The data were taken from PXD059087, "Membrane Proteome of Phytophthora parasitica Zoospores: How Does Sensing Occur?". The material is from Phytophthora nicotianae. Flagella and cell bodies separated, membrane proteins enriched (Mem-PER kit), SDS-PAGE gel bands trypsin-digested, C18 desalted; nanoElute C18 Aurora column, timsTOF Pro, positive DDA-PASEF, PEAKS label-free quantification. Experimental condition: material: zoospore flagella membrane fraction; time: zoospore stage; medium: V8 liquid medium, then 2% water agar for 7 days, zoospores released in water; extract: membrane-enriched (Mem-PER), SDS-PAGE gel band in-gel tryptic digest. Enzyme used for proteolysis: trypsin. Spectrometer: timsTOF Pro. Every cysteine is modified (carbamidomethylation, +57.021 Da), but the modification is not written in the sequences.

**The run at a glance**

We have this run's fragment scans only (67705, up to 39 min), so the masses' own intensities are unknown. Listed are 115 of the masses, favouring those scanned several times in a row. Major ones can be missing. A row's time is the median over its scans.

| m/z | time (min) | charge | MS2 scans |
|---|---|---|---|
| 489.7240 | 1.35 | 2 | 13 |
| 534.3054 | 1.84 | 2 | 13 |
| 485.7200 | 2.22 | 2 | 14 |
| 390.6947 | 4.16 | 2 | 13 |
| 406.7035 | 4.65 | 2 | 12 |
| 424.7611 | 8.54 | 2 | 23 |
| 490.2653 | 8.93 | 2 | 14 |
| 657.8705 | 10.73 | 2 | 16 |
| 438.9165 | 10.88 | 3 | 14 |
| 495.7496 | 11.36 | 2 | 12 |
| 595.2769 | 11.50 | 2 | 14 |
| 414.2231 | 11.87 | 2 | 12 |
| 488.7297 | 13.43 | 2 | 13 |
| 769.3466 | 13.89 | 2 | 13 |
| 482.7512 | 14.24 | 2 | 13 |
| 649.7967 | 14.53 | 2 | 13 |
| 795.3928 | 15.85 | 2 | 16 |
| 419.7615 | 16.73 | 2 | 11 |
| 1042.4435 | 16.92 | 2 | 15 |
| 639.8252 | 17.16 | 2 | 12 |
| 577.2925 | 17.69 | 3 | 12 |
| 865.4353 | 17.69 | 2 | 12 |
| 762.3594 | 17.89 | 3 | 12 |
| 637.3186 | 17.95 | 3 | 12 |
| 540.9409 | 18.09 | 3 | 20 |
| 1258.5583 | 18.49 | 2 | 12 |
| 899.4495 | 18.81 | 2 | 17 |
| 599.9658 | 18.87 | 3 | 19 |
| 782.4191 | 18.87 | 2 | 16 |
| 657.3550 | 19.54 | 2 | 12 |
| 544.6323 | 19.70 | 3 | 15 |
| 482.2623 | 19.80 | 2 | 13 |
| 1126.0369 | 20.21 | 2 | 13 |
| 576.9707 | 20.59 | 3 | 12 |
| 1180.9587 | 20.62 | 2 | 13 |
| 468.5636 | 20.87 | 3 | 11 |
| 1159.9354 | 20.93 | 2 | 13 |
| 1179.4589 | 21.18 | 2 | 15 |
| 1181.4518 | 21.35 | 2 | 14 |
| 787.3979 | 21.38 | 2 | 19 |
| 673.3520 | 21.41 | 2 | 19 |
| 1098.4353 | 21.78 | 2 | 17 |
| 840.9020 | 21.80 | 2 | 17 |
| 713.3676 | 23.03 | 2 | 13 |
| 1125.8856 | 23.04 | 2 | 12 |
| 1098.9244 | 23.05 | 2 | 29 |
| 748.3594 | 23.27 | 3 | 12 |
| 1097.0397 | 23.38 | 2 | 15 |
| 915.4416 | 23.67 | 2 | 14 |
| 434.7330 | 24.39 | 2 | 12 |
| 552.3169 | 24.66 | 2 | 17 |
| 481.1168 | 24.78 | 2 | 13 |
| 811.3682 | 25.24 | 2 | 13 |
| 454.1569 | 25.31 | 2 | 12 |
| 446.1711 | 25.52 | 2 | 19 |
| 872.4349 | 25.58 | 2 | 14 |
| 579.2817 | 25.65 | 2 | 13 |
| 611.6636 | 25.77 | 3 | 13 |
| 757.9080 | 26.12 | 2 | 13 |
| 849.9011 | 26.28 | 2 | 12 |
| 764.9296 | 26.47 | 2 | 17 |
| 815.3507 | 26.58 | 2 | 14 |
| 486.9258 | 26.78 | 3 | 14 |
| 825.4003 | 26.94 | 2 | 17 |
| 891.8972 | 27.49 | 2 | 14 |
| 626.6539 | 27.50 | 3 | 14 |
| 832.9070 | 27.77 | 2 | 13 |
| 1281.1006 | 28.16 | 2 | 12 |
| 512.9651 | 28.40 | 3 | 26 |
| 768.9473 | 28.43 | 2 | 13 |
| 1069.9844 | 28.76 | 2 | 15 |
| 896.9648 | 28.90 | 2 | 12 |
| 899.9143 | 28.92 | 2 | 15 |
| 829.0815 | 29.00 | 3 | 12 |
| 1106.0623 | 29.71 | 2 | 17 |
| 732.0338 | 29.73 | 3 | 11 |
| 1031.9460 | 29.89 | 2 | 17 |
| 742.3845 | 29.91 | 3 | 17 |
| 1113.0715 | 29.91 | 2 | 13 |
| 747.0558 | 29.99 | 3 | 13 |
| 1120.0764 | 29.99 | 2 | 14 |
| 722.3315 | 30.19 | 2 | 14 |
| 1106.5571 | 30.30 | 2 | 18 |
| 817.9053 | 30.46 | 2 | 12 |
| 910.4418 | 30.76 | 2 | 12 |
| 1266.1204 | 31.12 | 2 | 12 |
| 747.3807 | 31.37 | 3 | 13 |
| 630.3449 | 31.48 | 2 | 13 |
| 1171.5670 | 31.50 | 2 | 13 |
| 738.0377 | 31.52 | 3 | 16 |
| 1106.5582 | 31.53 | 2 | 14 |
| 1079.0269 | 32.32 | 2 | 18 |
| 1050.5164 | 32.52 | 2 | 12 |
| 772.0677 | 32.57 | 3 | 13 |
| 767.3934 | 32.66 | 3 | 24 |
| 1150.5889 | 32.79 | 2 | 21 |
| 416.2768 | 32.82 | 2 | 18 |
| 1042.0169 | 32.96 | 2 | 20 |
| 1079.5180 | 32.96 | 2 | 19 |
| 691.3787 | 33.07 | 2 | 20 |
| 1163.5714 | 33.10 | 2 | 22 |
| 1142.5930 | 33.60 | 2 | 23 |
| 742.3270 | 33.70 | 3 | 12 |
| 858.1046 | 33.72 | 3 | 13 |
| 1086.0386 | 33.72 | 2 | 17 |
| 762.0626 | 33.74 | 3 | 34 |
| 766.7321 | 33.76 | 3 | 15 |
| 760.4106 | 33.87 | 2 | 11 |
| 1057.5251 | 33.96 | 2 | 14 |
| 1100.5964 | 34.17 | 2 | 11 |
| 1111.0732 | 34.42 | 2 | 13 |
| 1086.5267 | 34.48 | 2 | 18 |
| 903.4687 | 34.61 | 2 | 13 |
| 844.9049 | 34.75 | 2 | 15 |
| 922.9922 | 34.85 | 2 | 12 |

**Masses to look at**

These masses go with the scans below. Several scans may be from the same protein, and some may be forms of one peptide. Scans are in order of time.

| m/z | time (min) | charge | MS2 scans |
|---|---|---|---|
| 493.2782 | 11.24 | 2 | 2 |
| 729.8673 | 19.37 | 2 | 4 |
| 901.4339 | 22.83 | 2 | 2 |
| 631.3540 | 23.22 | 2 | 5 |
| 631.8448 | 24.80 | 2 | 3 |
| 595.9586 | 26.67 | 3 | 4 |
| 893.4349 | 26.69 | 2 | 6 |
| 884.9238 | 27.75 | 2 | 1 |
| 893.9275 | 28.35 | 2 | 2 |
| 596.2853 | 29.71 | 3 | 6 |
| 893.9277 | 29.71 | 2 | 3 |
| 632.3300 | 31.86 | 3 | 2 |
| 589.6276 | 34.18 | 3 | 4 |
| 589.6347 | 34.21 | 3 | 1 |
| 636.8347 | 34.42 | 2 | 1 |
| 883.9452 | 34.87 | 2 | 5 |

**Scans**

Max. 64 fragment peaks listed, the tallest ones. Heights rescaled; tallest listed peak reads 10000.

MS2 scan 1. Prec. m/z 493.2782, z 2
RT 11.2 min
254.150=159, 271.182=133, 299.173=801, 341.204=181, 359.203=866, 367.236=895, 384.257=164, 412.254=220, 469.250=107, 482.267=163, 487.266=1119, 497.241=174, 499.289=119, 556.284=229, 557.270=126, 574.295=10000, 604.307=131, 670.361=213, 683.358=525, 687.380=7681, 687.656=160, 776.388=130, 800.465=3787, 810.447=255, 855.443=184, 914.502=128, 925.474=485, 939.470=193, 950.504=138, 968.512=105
Peak labels: 299.173 -> b3+, 359.203 -> y3+, 412.254 -> b4+, 469.250 -> y4-H2O+, 482.267 -> b5-NH3+, 487.266 -> y4+, 499.289 -> b5+, 556.284 -> y5-H2O+, 557.270 -> y5-NH3+, 574.295 -> y5+, 670.361 -> y6-NH3+, 687.380 -> y6+, 800.465 -> y7+, 914.502 -> y8+
Leading candidate: ANLISQPSR - 99%
From: Glutathione S-transferase T1 (AM587_10017559, A0A0W8D6I5)

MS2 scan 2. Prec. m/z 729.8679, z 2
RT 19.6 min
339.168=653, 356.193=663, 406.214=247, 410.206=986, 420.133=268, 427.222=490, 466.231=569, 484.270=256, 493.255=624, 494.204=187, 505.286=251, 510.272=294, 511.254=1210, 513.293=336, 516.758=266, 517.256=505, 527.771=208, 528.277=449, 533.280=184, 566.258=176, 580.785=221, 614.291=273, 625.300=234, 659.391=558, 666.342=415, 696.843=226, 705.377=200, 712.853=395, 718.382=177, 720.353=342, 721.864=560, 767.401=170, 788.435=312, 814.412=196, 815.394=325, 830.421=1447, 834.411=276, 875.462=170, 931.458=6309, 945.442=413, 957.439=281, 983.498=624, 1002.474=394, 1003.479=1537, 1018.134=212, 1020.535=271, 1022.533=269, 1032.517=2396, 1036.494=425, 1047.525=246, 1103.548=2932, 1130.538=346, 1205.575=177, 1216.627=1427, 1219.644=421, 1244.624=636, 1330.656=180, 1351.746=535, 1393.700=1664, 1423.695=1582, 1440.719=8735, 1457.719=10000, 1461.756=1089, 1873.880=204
Peak labels: 339.168 -> b3-NH3+, 356.193 -> b3+, 406.214 -> y3+, 410.206 -> b4-NH3+, 427.222 -> b4+, 466.231 -> y8++, 505.286 -> y4+, 510.272 -> b5-H2O+, 511.254 -> b5-NH3+, 516.758 -> y9++, 528.277 -> b5+, 834.411 -> y7+, 931.458 -> y8+, 1032.517 -> y9+, 1036.494 -> b10-NH3+, 1103.548 -> y10+, 1216.627 -> y11+, 1330.656 -> y12+
Leading candidate: QNIATPEEAVCVK - 99%
From: a variant or close relative of Glutathione S-transferase T1 (AM587_10017559, A0A0W8D6I5)

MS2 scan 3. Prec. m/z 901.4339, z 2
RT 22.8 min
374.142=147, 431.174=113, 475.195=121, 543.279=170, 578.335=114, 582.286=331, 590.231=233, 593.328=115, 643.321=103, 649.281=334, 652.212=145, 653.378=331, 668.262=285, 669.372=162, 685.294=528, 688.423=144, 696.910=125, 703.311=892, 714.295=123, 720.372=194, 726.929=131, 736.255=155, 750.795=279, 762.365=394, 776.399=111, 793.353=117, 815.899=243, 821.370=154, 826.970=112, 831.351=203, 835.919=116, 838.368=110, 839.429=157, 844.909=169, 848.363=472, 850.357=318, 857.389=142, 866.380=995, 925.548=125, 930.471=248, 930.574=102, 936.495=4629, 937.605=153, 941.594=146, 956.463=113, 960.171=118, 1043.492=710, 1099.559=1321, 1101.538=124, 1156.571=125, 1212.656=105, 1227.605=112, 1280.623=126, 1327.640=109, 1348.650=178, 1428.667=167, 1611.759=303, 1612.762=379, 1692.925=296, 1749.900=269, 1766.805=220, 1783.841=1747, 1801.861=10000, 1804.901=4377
Peak labels: 374.142 -> b3+, 475.195 -> b4+, 590.231 -> b5+, 653.378 -> y6+, 685.294 -> b6-H2O+, 703.311 -> b6+, 815.899 -> y14++, 839.429 -> y8+, 848.363 -> b7-H2O+, 866.380 -> b7+, 936.495 -> y9+, 1099.559 -> y10+, 1212.656 -> y11+, 1327.640 -> y12+, 1612.762 -> y14-H2O+, 1801.861 -> precursor+
Leading candidate: NGW(+15.99)TDLYPADVQAHAK - 90%
From: Glutathione S-transferase T1 (AM587_10017559, A0A0W8D6I5)

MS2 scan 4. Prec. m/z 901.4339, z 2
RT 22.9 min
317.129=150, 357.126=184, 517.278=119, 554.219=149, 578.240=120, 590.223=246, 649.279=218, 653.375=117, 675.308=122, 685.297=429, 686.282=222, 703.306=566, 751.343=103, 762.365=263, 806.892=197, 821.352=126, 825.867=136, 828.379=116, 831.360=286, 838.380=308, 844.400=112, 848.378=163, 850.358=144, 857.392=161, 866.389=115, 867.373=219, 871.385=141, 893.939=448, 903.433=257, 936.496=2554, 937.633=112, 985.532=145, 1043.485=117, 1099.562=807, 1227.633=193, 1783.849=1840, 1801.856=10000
Peak labels: 590.223 -> b5+, 653.375 -> y6+, 675.308 -> a6+, 685.297 -> b6-H2O+, 686.282 -> b6-NH3+, 703.306 -> b6+, 806.892 -> y14-H2O++, 828.379 -> b15++, 936.496 -> y9+, 1099.562 -> y10+, 1801.856 -> precursor+
Leading candidate: NGW(+15.99)TDLYPADVQAHAK - 35%; else another sequence or form - 65%
From: Glutathione S-transferase T1 (AM587_10017559, A0A0W8D6I5), if the peptide is right

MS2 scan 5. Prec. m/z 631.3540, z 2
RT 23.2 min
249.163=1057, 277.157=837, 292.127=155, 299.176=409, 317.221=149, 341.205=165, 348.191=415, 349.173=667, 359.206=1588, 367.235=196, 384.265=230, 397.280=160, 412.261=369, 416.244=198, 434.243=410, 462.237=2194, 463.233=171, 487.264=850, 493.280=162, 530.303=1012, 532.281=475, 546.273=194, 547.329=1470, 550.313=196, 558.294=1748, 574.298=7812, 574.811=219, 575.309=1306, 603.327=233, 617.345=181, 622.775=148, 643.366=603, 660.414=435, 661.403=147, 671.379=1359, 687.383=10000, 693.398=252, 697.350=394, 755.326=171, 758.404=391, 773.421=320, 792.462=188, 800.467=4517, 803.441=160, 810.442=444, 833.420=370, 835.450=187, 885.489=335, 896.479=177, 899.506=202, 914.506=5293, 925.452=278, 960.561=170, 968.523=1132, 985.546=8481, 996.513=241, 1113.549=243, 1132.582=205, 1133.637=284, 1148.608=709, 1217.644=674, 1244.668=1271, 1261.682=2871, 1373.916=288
Relative to scan 1, the neutral mass is about 276.15 Da heavier. Recurring here: scan 1's y3+, y4+, y5+, y6+, y7+ and y8+.
Peak labels: 249.163 -> a2+, 277.157 -> b2+, 348.191 -> b3+, 359.206 -> y3+, 412.261 -> internal ANLI, 434.243 -> a4+, 462.237 -> b4+, 487.264 -> y4+, 493.280 -> y9++, 558.294 -> b5-NH3+, 574.298 -> y5+, 574.811 -> y10++, 671.379 -> b6-NH3+, 687.383 -> y6+, 758.404 -> b7-NH3+, 800.467 -> y7+, 885.489 -> b8-H2O+, 914.506 -> y8+, 968.523 -> y9-NH3+, 985.546 -> y9+, 1148.608 -> y10+
Leading candidate: LYANLISQPSR - 99%
From: Glutathione S-transferase T1 (AM587_10017559, A0A0W8D6I5)

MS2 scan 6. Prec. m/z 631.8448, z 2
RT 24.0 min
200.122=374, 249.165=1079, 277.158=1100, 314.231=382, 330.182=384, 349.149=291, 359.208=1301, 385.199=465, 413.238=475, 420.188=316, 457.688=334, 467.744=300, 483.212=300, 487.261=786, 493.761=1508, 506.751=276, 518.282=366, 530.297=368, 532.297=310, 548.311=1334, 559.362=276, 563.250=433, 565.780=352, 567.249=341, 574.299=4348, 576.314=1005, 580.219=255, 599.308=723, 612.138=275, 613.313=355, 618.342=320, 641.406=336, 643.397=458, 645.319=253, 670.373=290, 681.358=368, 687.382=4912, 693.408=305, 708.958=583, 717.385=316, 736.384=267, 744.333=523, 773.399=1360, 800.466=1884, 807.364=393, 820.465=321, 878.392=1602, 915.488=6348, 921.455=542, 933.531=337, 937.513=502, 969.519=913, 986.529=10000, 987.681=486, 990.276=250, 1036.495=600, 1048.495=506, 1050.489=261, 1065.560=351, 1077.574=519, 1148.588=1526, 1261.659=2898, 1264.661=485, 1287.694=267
Against scan 5, the neutral mass is about 0.98 Da heavier. Shared peaks include that scan's b2+, y3+, y4+, y5+, y6+ and y7+. Moved by the same mass, divided by the ion's charge: scan 5's y8+ to 915.488, y9+ to 986.529, y9++ to 493.761.
Peak labels: 277.158 -> b2+, 330.182 -> b3-H2O+, 359.208 -> y3+, 413.238 -> internal AN(+0.98)LI, 487.261 -> y4+, 493.761 -> y9++, 548.311 -> a5+, 574.299 -> y5+, 576.314 -> b5+, 687.382 -> y6+, 800.466 -> y7+, 915.488 -> y8+, 969.519 -> y9-NH3+, 986.529 -> y9+
Leading candidate: LYAN(+0.98)LISQPSR - 99%
From: Glutathione S-transferase T1 (AM587_10017559, A0A0W8D6I5)

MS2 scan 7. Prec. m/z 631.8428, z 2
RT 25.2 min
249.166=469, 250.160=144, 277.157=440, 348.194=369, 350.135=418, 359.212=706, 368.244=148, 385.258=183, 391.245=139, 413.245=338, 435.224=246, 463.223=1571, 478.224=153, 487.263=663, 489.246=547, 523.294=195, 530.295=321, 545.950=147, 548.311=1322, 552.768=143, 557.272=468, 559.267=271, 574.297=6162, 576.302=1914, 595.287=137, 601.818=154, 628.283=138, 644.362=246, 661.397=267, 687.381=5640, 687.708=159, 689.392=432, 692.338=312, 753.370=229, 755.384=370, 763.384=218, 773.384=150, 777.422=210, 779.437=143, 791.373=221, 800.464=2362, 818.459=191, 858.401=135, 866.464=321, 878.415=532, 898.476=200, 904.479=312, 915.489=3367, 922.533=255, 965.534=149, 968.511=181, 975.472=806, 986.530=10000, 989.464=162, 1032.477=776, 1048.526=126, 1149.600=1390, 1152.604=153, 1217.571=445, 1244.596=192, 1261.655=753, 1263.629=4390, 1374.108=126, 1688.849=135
Same precursor as scan 6. Recurring here: scan 6's b2+, b5+, y4+, y5+, y6+, y7+, y8+ and y9+.
Peak labels: 277.157 -> b2+, 348.194 -> b3+, 350.135 -> internal YAN(+0.98), 435.224 -> a4+, 463.223 -> b4+, 487.263 -> y4+, 548.311 -> a5+, 557.272 -> y5-NH3+, 574.297 -> y5+, 576.302 -> b5+, 661.397 -> a6+, 687.381 -> y6+, 689.392 -> b6+, 800.464 -> y7+, 898.476 -> y8-NH3+, 904.479 -> b8+, 915.489 -> y8+, 968.511 -> y9-H2O+, 986.530 -> y9+, 1149.600 -> y10+
Leading candidate: LYAN(+0.98)LISQPSR - 99%
From: Glutathione S-transferase T1 (AM587_10017559, A0A0W8D6I5)

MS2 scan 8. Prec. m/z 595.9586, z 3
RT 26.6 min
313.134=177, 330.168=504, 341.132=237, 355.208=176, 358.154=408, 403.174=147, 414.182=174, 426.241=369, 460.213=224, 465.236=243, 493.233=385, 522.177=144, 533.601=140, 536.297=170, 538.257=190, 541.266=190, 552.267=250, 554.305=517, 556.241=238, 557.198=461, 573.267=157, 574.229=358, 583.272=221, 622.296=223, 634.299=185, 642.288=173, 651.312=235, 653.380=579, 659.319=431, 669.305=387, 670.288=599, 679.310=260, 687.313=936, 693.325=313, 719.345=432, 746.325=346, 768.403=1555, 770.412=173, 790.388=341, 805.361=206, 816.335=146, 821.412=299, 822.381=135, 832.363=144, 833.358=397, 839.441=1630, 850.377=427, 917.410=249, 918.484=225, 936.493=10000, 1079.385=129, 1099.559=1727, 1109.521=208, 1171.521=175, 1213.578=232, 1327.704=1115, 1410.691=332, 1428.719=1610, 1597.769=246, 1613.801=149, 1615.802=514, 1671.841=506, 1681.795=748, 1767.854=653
Relative to scan 3, this peptide measures about 16.00 Da lighter. The peaks in common include that scan's y6+, y8+, y9+ and y10+. Shifted by that mass: that scan's b5+ to 574.229, b6+ to 687.313, b7+ to 850.377.
Peak labels: 330.168 -> internal TDL, 355.208 -> y3+, 358.154 -> b3+, 493.233 -> internal TDLY, 554.305 -> y5+, 557.198 -> b5-NH3+, 574.229 -> b5+, 653.380 -> y6+, 659.319 -> a6+, 669.305 -> b6-H2O+, 670.288 -> b6-NH3+, 687.313 -> b6+, 768.403 -> y7+, 822.381 -> a7+, 832.363 -> b7-H2O+, 833.358 -> b7-NH3+, 839.441 -> y8+, 850.377 -> b7+, 918.484 -> y9-H2O+, 936.493 -> y9+, 1099.559 -> y10+, 1428.719 -> y13+, 1597.769 -> y14-NH3+
Leading candidate: NGWTDLYPADVQAHAK - 99%
From: Glutathione S-transferase T1 (AM587_10017559, A0A0W8D6I5)

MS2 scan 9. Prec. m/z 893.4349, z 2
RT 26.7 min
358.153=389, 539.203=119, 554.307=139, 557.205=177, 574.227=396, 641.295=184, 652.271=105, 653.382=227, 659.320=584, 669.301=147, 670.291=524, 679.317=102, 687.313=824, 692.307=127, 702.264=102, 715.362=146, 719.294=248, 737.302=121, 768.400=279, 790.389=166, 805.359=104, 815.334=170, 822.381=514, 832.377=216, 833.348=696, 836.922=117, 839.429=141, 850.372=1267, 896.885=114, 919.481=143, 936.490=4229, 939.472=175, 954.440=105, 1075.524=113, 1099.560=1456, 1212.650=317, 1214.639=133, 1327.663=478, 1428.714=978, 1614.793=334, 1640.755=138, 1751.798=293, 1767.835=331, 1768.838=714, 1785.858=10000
The same neutral mass as scan 8, in a different charge state and at about the same time. Recurring here: that scan's b7+, y5+, y6+, y7+, y8+, y9+, y10+ and y13+.
Peak labels: 358.153 -> b3+, 554.307 -> y5+, 557.205 -> b5-NH3+, 574.227 -> b5+, 653.382 -> y6+, 659.320 -> a6+, 669.301 -> b6-H2O+, 670.291 -> b6-NH3+, 687.313 -> b6+, 768.400 -> y7+, 822.381 -> a7+, 832.377 -> b7-H2O+, 833.348 -> b7-NH3+, 839.429 -> y8+, 850.372 -> b7+, 919.481 -> y9-NH3+, 936.490 -> y9+, 1099.560 -> y10+, 1212.650 -> y11+, 1327.663 -> y12+, 1428.714 -> y13+, 1614.793 -> y14+, 1785.858 -> precursor+
Leading candidate: NGWTDLYPADVQAHAK - 99%
From: Glutathione S-transferase T1 (AM587_10017559, A0A0W8D6I5)

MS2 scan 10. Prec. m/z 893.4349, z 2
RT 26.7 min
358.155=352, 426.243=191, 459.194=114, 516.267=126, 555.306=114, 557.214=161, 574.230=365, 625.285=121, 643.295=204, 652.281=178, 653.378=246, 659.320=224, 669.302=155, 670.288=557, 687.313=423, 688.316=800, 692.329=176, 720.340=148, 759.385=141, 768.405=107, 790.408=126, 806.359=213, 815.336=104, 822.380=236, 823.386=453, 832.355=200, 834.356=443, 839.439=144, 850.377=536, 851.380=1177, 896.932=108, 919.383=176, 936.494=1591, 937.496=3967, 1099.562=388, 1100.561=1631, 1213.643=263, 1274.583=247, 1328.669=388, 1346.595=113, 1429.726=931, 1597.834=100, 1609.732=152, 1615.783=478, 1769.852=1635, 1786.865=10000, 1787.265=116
The same precursor as scan 9 and at about the same time. Shared peaks include that scan's b5+, b6+, b7+, y6+, y7+, y8+, y9+ and y10+.
Peak labels: 358.155 -> b3+, 426.243 -> y4+, 459.194 -> b4+, 574.230 -> b5+, 653.378 -> y6+, 659.320 -> a6+, 669.302 -> b6-H2O+, 670.288 -> b6-NH3+, 687.313 -> b6+, 768.405 -> y7+, 822.380 -> a7+, 832.355 -> b7-H2O+, 839.439 -> y8+, 850.377 -> b7+, 936.494 -> y9+, 1099.562 -> y10+
Leading candidate: NGWTDLYPADVQAHAK - 99%
From: Glutathione S-transferase T1 (AM587_10017559, A0A0W8D6I5)

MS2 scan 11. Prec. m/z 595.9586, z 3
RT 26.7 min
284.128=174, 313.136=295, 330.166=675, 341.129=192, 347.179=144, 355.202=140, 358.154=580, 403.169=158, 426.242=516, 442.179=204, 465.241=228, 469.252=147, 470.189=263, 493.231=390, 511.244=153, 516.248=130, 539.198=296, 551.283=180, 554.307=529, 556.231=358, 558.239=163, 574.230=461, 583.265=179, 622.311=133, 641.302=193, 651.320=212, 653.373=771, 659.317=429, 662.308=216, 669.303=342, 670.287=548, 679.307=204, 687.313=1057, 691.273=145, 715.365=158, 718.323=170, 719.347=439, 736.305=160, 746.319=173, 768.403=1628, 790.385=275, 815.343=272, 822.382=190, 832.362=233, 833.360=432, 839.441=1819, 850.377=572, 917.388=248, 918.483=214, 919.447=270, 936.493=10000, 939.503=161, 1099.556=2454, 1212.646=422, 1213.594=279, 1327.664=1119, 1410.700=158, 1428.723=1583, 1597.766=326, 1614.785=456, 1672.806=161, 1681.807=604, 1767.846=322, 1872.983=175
The same precursor as scan 8 and at about the same time. The peaks in common include that scan's b7+, y5+, y6+, y7+, y8+, y9+, y10+ and y13+.
Peak labels: 284.128 -> internal PAD, 330.166 -> internal TDL, 341.129 -> b3-NH3+, 358.154 -> b3+, 426.242 -> y4+, 442.179 -> b4-NH3+, 493.231 -> internal TDLY, 516.248 -> internal WTDL, 554.307 -> y5+, 574.230 -> b5+, 653.373 -> y6+, 659.317 -> a6+, 669.303 -> b6-H2O+, 670.287 -> b6-NH3+, 687.313 -> b6+, 768.403 -> y7+, 822.382 -> a7+, 832.362 -> b7-H2O+, 833.360 -> b7-NH3+, 839.441 -> y8+, 850.377 -> b7+, 918.483 -> y9-H2O+, 936.493 -> y9+, 1099.556 -> y10+, 1212.646 -> y11+, 1327.664 -> y12+, 1410.700 -> y13-H2O+, 1428.723 -> y13+, 1597.766 -> y14-NH3+, 1614.785 -> y14+
Leading candidate: NGWTDLYPADVQAHAK - 99%
From: Glutathione S-transferase T1 (AM587_10017559, A0A0W8D6I5)

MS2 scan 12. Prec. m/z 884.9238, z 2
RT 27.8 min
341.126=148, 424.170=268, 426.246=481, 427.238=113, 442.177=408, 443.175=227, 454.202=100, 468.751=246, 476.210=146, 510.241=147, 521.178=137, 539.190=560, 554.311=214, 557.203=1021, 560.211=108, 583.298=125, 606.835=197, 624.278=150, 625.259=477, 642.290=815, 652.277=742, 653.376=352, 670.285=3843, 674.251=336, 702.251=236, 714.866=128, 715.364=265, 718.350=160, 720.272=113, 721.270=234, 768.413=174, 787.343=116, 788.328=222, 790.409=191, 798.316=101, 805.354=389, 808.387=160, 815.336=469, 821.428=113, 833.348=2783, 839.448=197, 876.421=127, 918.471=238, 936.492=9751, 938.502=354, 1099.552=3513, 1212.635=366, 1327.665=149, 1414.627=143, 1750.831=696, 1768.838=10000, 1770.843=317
Against scan 8, this peptide measures about 17.02 Da lighter. Shared peaks include that scan's y5+, y6+, y7+, y8+, y9+ and y10+. Shifted by that mass: scan 8's b3+ to 341.126, b5+ to 557.203, b6+ to 670.285, b7+ to 833.348.
Peak labels: 341.126 -> b3+, 424.170 -> b4-H2O+, 426.246 -> y4+, 442.177 -> b4+, 468.751 -> y9++, 539.190 -> b5-H2O+, 554.311 -> y5+, 557.203 -> b5+, 642.290 -> a6+, 652.277 -> b6-H2O+, 653.376 -> y6+, 670.285 -> b6+, 714.866 -> y13++, 768.413 -> y7+, 805.354 -> a7+, 815.336 -> b7-H2O+, 821.428 -> y8-H2O+, 833.348 -> b7+, 839.448 -> y8+, 876.421 -> precursor-NH3++, 918.471 -> y9-H2O+, 936.492 -> y9+, 1099.552 -> y10+, 1212.635 -> y11+, 1327.665 -> y12+, 1414.627 -> b13+, 1768.838 -> precursor+
Leading candidate: N(-17.03)GWTDLYPADVQAHAK - 70%; else another sequence or form - 30%
From: Glutathione S-transferase T1 (AM587_10017559, A0A0W8D6I5), if the peptide is right

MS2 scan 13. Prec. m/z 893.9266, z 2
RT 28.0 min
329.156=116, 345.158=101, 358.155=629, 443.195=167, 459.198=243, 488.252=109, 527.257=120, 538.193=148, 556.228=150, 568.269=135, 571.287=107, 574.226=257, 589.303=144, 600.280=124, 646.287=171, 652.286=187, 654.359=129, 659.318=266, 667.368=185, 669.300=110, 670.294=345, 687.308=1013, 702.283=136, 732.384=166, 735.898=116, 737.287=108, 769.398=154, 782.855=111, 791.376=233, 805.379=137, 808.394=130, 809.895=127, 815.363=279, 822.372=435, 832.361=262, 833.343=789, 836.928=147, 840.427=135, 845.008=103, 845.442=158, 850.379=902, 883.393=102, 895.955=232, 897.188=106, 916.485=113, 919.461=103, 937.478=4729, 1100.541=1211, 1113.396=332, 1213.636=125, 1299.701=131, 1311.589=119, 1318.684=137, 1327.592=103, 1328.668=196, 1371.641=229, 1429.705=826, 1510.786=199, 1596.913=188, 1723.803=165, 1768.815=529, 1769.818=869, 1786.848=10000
Against scan 9, this peptide measures about 0.98 Da heavier. The peaks in common include scan 9's b3+, b5+, b6+ and b7+. Moved by the same mass: that scan's y6+ to 654.359, y7+ to 769.398, y8+ to 840.427, y9+ to 937.478, y10+ to 1100.541.
Peak labels: 345.158 -> internal GWT, 358.155 -> b3+, 459.198 -> b4+, 556.228 -> b5-H2O+, 574.226 -> b5+, 654.359 -> y6+, 659.318 -> a6+, 669.300 -> b6-H2O+, 670.294 -> b6-NH3+, 687.308 -> b6+, 769.398 -> y7+, 808.394 -> y14++, 832.361 -> b7-H2O+, 833.343 -> b7-NH3+, 840.427 -> y8+, 850.379 -> b7+, 919.461 -> y9-H2O+, 937.478 -> y9+, 1100.541 -> y10+, 1213.636 -> y11+, 1328.668 -> y12+, 1429.705 -> y13+, 1786.848 -> precursor+
Leading candidate: NGWTDLYPADVQ(+0.98)AHAK - 90%
From: Glutathione S-transferase T1 (AM587_10017559, A0A0W8D6I5)

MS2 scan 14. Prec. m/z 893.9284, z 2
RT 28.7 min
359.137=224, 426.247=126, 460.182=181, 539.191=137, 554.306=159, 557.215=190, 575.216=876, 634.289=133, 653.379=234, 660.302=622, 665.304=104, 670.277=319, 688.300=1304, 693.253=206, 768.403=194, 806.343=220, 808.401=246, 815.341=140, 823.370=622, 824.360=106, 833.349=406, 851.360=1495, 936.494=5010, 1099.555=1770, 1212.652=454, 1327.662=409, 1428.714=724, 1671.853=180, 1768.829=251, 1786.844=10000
Relative to scan 9, this peptide measures about 0.99 Da heavier. Recurring here: scan 9's y5+, y6+, y7+, y9+, y10+, y11+, y12+ and y13+. Shifted by that mass: that scan's b3+ to 359.137, b5+ to 575.216, b6+ to 688.300, b7+ to 851.360.
Peak labels: 359.137 -> b3+, 426.247 -> y4+, 460.182 -> b4+, 554.306 -> y5+, 575.216 -> b5+, 653.379 -> y6+, 660.302 -> a6+, 670.277 -> b6-H2O+, 688.300 -> b6+, 768.403 -> y7+, 823.370 -> a7+, 833.349 -> b7-H2O+, 851.360 -> b7+, 936.494 -> y9+, 1099.555 -> y10+, 1212.652 -> y11+, 1327.662 -> y12+, 1428.714 -> y13+, 1786.844 -> precursor+
Leading candidate: N(+0.98)GWTDLYPADVQAHAK - 90%
From: Glutathione S-transferase T1 (AM587_10017559, A0A0W8D6I5)

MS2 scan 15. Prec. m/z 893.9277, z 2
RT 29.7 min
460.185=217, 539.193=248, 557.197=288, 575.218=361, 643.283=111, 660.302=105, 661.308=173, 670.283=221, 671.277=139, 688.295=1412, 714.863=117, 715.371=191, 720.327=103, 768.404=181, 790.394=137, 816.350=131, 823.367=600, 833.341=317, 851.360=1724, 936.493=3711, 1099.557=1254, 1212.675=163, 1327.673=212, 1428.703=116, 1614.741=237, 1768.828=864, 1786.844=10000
Same precursor as scan 14. Recurring here: that scan's b4+, b5+, b6+, b7+, y7+, y9+, y10+ and y12+.
Peak labels: 460.185 -> b4+, 557.197 -> b5-H2O+, 575.218 -> b5+, 660.302 -> a6+, 670.283 -> b6-H2O+, 688.295 -> b6+, 714.863 -> y13++, 715.371 -> y13++ M+1, 768.404 -> y7+, 823.367 -> a7+, 851.360 -> b7+, 936.493 -> y9+, 1099.557 -> y10+, 1327.673 -> y12+, 1786.844 -> precursor+
Leading candidate: N(+0.98)GWTDLYPADVQAHAK - 85%; else another sequence or form - 15%
From: Glutathione S-transferase T1 (AM587_10017559, A0A0W8D6I5)

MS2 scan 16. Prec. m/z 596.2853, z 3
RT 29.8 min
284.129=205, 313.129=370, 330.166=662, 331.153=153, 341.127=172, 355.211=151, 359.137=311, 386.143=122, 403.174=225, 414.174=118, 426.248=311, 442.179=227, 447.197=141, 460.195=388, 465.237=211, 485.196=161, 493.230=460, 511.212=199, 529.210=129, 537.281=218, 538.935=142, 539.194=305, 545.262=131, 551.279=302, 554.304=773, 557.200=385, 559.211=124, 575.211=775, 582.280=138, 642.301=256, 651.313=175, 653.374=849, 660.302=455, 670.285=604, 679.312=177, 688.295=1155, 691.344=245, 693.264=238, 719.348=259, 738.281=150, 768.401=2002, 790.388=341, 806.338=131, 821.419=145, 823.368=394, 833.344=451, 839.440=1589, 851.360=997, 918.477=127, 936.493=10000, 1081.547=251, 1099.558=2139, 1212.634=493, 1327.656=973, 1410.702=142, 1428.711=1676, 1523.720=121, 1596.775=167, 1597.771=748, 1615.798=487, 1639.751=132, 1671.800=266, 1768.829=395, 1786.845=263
The same neutral mass as scan 15, at another charge and at about the same time. Recurring here: that scan's b5+, b6+, b7+, y7+, y9+, y10+ and y12+.
Peak labels: 330.166 -> internal TDL, 341.127 -> b3-H2O+, 355.211 -> y3+, 359.137 -> b3+, 426.248 -> y4+, 442.179 -> b4-H2O+, 493.230 -> internal TDLY, 537.281 -> y5-NH3+, 538.935 -> y14+++, 554.304 -> y5+, 557.200 -> b5-H2O+, 575.211 -> b5+, 653.374 -> y6+, 660.302 -> a6+, 670.285 -> b6-H2O+, 688.295 -> b6+, 768.401 -> y7+, 821.419 -> y8-H2O+, 823.368 -> a7+, 833.344 -> b7-H2O+, 839.440 -> y8+, 851.360 -> b7+, 918.477 -> y9-H2O+, 936.493 -> y9+, 1081.547 -> y10-H2O+, 1099.558 -> y10+, 1212.634 -> y11+, 1327.656 -> y12+, 1410.702 -> y13-H2O+, 1428.711 -> y13+, 1596.775 -> y14-H2O+, 1597.771 -> y14-NH3+, 1671.800 -> y15+, 1786.845 -> precursor+
Leading candidate: N(+0.98)GWTDLYPADVQAHAK - 98%
From: Glutathione S-transferase T1 (AM587_10017559, A0A0W8D6I5)

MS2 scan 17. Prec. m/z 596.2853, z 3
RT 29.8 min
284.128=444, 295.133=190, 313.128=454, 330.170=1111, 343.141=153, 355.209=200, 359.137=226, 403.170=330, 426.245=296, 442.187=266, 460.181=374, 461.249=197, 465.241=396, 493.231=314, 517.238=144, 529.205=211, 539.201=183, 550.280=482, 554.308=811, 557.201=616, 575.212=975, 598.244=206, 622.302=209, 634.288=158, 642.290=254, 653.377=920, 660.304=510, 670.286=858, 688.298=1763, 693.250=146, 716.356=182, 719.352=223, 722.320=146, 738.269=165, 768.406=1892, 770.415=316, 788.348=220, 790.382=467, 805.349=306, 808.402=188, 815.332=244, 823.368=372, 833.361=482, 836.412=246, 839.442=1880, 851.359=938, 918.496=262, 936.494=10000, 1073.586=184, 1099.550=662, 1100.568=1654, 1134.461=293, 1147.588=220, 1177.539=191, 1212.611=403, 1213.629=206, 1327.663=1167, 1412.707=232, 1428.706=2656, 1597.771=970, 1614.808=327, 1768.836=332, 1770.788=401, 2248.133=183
Same precursor as scan 16 and at about the same time. Recurring here: scan 16's y5+, y6+, y7+, y8+, y9+, y10+, y12+ and y13+.
Peak labels: 355.209 -> y3+, 359.137 -> b3+, 426.245 -> y4+, 460.181 -> b4+, 493.231 -> internal TDLY, 550.280 -> y10++, 554.308 -> y5+, 557.201 -> b5-H2O+, 575.212 -> b5+, 653.377 -> y6+, 660.304 -> a6+, 670.286 -> b6-H2O+, 688.298 -> b6+, 768.406 -> y7+, 823.368 -> a7+, 833.361 -> b7-H2O+, 836.412 -> y15++, 839.442 -> y8+, 851.359 -> b7+, 918.496 -> y9-H2O+, 936.494 -> y9+, 1099.550 -> y10+, 1134.461 -> b10+, 1327.663 -> y12+, 1428.706 -> y13+, 1597.771 -> y14-NH3+, 1614.808 -> y14+
Leading candidate: N(+0.98)GWTDLYPADVQAHAK - 99%
From: Glutathione S-transferase T1 (AM587_10017559, A0A0W8D6I5)

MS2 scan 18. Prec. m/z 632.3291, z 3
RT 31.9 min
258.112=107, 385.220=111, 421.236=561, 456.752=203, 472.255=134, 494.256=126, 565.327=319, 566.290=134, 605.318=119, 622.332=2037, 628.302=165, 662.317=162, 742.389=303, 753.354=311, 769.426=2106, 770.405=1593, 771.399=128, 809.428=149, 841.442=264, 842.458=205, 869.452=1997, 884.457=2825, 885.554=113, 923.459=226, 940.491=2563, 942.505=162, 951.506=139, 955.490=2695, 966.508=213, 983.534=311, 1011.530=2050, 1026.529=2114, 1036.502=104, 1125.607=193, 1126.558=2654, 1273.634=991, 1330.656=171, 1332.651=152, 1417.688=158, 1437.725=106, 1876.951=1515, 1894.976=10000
Peak labels: 258.112 -> internal AAD, 385.220 -> y7++, 565.327 -> y5+, 628.302 -> b11-H2O++, 753.354 -> b6-NH3+, 769.426 -> y7+, 869.452 -> b7+, 884.457 -> y8+, 923.459 -> b8-NH3+, 940.491 -> b8+, 955.490 -> y9+, 983.534 -> a9+, 1011.530 -> b9+, 1026.529 -> y10+, 1125.607 -> y11+, 1126.558 -> b10+, 1273.634 -> b11+, 1330.656 -> b12+, 1417.688 -> b13+, 1894.976 -> precursor+
Leading candidate: KLDHEFVAADFGSAIFK - 99%
From: Glutathione S-transferase T1 (AM587_10017559, A0A0W8D6I5)

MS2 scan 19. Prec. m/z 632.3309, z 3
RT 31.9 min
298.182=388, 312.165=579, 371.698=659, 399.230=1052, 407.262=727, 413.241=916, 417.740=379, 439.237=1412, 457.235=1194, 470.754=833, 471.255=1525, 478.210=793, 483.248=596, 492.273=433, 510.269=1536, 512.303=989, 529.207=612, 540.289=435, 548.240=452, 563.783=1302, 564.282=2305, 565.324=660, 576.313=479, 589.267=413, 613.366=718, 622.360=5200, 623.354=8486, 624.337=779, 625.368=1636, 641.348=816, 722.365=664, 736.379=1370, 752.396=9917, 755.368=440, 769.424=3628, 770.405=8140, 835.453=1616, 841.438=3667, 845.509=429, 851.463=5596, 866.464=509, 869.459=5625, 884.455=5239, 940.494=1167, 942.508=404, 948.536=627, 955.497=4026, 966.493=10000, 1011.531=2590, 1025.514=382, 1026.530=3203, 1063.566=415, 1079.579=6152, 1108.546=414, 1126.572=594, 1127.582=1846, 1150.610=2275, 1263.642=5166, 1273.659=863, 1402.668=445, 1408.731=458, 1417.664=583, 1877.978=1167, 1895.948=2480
The same precursor as scan 18 and at about the same time. The peaks in common include that scan's b9+, b10+, b13+, y5+, y7+, y8+, y9+ and y10+.
Peak labels: 312.165 -> b5++, 407.262 -> y3+, 470.754 -> b8++, 529.207 -> internal DHEF, 563.783 -> b10++, 565.324 -> y5+, 622.360 -> y6+, 752.396 -> y7-NH3+, 769.424 -> y7+, 869.459 -> b7+, 884.455 -> y8+, 940.494 -> b8+, 955.497 -> y9+, 1011.531 -> b9+, 1026.530 -> y10+, 1108.546 -> b10-H2O+, 1126.572 -> b10+, 1417.664 -> b13+
Leading candidate: KLDHEFVAADFGSAIFK - 99%
From: Glutathione S-transferase T1 (AM587_10017559, A0A0W8D6I5)
Likely also present: LALDVEIATYR, charge 2, m/z 632.35; its peaks: 413.241 -> b4+, 510.269 -> y4+, 623.354 -> y5+, 851.463 -> y7+, 966.493 -> y8+, 1079.579 -> y9+, 1150.610 -> y10+

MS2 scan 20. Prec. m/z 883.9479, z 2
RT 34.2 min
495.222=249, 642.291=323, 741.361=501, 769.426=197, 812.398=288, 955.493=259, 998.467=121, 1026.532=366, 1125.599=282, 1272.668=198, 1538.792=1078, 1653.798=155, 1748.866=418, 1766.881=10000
Against scan 18, the neutral mass is about 128.08 Da lighter. Recurring here: scan 18's y7+, y9+, y10+ and y11+. Shifted by that mass: that scan's b7+ to 741.361 (b6+ here), b8+ to 812.398 (b7+ here), b10+ to 998.467 (b9+ here).
Peak labels: 495.222 -> b4+, 642.291 -> b5+, 741.361 -> b6+, 769.426 -> y7+, 812.398 -> b7+, 955.493 -> y9+, 998.467 -> b9+, 1026.532 -> y10+, 1125.599 -> y11+, 1272.668 -> y12+, 1653.798 -> y15+, 1766.881 -> precursor+
Leading candidate: LDHEFVAADFGSAIFK - 90%
From: Glutathione S-transferase T1 (AM587_10017559, A0A0W8D6I5)

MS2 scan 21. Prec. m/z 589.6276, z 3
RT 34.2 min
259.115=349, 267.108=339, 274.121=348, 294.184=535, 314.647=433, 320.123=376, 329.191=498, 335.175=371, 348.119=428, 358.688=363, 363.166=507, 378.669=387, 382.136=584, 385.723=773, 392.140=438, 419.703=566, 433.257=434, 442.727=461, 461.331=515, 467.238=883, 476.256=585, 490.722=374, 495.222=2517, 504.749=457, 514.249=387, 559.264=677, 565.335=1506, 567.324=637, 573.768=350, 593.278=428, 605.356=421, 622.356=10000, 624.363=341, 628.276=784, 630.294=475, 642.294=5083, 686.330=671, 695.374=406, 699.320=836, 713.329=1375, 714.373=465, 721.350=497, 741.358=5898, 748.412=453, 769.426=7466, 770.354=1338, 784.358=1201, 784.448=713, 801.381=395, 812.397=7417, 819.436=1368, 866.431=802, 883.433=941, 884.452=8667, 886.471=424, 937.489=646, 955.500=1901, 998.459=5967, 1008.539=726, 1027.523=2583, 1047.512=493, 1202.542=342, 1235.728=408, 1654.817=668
Same neutral mass as scan 20, at another charge and at about the same time. Recurring here: that scan's b4+, b5+, b6+, b7+, b9+, y7+ and y9+.
Peak labels: 267.108 -> internal HE, 294.184 -> y2+, 320.123 -> internal DFG, 363.166 -> internal FGSA, 382.136 -> internal DHE, 442.727 -> y8++, 490.722 -> b9-H2O++, 495.222 -> b4+, 565.335 -> y5+, 622.356 -> y6+, 642.294 -> b5+, 741.358 -> b6+, 769.426 -> y7+, 812.397 -> b7+, 883.433 -> b8+, 884.452 -> y8+, 937.489 -> y9-H2O+, 955.500 -> y9+, 998.459 -> b9+, 1202.542 -> b11+
Leading candidate: LDHEFVAADFGSAIFK - 99%
From: Glutathione S-transferase T1 (AM587_10017559, A0A0W8D6I5)

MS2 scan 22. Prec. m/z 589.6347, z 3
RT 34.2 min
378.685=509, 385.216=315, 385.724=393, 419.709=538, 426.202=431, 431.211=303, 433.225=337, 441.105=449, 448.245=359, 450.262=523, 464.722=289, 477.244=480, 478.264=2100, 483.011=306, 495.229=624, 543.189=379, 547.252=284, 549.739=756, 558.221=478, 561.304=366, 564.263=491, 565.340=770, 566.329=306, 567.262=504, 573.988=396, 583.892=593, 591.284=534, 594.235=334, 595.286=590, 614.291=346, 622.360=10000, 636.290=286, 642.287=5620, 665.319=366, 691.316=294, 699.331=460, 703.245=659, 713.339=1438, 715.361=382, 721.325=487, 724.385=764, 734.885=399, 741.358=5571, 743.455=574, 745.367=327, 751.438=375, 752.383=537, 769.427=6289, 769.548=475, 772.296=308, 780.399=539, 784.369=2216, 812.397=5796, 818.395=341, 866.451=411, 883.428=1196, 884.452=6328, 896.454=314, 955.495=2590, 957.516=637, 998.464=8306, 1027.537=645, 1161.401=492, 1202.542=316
Same neutral mass as scan 20, at another charge and at about the same time. The peaks in common include scan 20's b4+, b5+, b6+, b7+, b9+, y7+ and y9+.
Peak labels: 385.216 -> y7++, 495.229 -> b4+, 564.263 -> b10-H2O++, 565.340 -> y5+, 614.291 -> a5+, 622.360 -> y6+, 636.290 -> b12-H2O++, 642.287 -> b5+, 741.358 -> b6+, 769.427 -> y7+, 812.397 -> b7+, 818.395 -> y15-H2O++, 866.451 -> y8-H2O+, 883.428 -> b8+, 884.452 -> y8+, 955.495 -> y9+, 998.464 -> b9+, 1202.542 -> b11+
Leading candidate: LDHEFVAADFGSAIFK - 99%
From: Glutathione S-transferase T1 (AM587_10017559, A0A0W8D6I5)

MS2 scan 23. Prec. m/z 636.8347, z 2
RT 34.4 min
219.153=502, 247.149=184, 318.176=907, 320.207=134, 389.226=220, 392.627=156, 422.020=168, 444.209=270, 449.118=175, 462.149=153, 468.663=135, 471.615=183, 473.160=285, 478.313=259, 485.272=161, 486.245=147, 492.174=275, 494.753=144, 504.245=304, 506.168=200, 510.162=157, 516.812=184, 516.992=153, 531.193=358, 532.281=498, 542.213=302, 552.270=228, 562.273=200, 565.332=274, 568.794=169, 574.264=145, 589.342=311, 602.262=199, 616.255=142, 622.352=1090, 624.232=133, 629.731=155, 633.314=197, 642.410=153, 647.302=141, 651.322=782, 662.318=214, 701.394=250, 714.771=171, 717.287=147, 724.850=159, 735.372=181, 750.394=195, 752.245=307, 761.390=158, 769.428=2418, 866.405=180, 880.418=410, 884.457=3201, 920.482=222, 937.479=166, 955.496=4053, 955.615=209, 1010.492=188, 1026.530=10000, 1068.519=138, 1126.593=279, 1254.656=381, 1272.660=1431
Compared with scan 21, the neutral mass is about 494.21 Da lighter. The peaks in common include scan 21's y5+, y6+, y7+, y8+ and y9+. Moved by the same mass: that scan's b6+ to 247.149 (b2+ here), b8+ to 389.226 (b4+ here), b9+ to 504.245 (b5+ here).
Peak labels: 219.153 -> a2+, 247.149 -> b2+, 318.176 -> b3+, 389.226 -> b4+, 504.245 -> b5+, 565.332 -> y5+, 622.352 -> y6+, 633.314 -> b6-H2O+, 651.322 -> b6+, 769.428 -> y7+, 866.405 -> b9+, 884.457 -> y8+, 937.479 -> y9-H2O+, 955.496 -> y9+, 1026.530 -> y10+, 1272.660 -> precursor+
Leading candidate: FVAADFGSAIFK - 99%
From: Glutathione S-transferase T1 (AM587_10017559, A0A0W8D6I5)

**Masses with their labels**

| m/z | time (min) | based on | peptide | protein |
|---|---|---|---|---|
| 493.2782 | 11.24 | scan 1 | ANLISQPSR | Glutathione S-transferase T1 (A0A0W8D6I5) |
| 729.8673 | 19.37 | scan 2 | QNIATPEEAVCVK | a variant or close relative of Glutathione S-transferase T1 (A0A0W8D6I5) |
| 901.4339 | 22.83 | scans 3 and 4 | NGW(+15.99)TDLYPADVQAHAK | Glutathione S-transferase T1 (A0A0W8D6I5) |
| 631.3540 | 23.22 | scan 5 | LYANLISQPSR | Glutathione S-transferase T1 (A0A0W8D6I5) |
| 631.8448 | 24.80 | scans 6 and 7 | LYAN(+0.98)LISQPSR | Glutathione S-transferase T1 (A0A0W8D6I5) |
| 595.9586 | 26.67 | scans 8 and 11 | NGWTDLYPADVQAHAK | Glutathione S-transferase T1 (A0A0W8D6I5) |
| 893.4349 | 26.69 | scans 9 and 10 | NGWTDLYPADVQAHAK | Glutathione S-transferase T1 (A0A0W8D6I5) |
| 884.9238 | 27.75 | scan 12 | N(-17.03)GWTDLYPADVQAHAK (uncertain) | Glutathione S-transferase T1 (A0A0W8D6I5), if the peptide is right |
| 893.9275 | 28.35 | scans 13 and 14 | NGWTDLYPADVQ(+0.98)AHAK | Glutathione S-transferase T1 (A0A0W8D6I5) |
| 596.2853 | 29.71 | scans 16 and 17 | N(+0.98)GWTDLYPADVQAHAK | Glutathione S-transferase T1 (A0A0W8D6I5) |
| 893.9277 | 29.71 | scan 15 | N(+0.98)GWTDLYPADVQAHAK | Glutathione S-transferase T1 (A0A0W8D6I5) |
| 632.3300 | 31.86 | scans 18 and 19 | KLDHEFVAADFGSAIFK | Glutathione S-transferase T1 (A0A0W8D6I5) |
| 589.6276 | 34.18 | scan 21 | LDHEFVAADFGSAIFK | Glutathione S-transferase T1 (A0A0W8D6I5) |
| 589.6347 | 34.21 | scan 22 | LDHEFVAADFGSAIFK | Glutathione S-transferase T1 (A0A0W8D6I5) |
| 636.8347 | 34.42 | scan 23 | FVAADFGSAIFK | Glutathione S-transferase T1 (A0A0W8D6I5) |
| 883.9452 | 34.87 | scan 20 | LDHEFVAADFGSAIFK | Glutathione S-transferase T1 (A0A0W8D6I5) |

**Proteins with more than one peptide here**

- Scans 1, 2, 3, 5, 6, 7, 8, 9, 10, 11, 13, 14, 15, 16, 17, 18, 19, 20, 21, 22 and 23: 7 peptides of Glutathione S-transferase T1 (AM587_10017559, A0A0W8D6I5) or of its close relatives. Scans 4 and 12 may belong here too.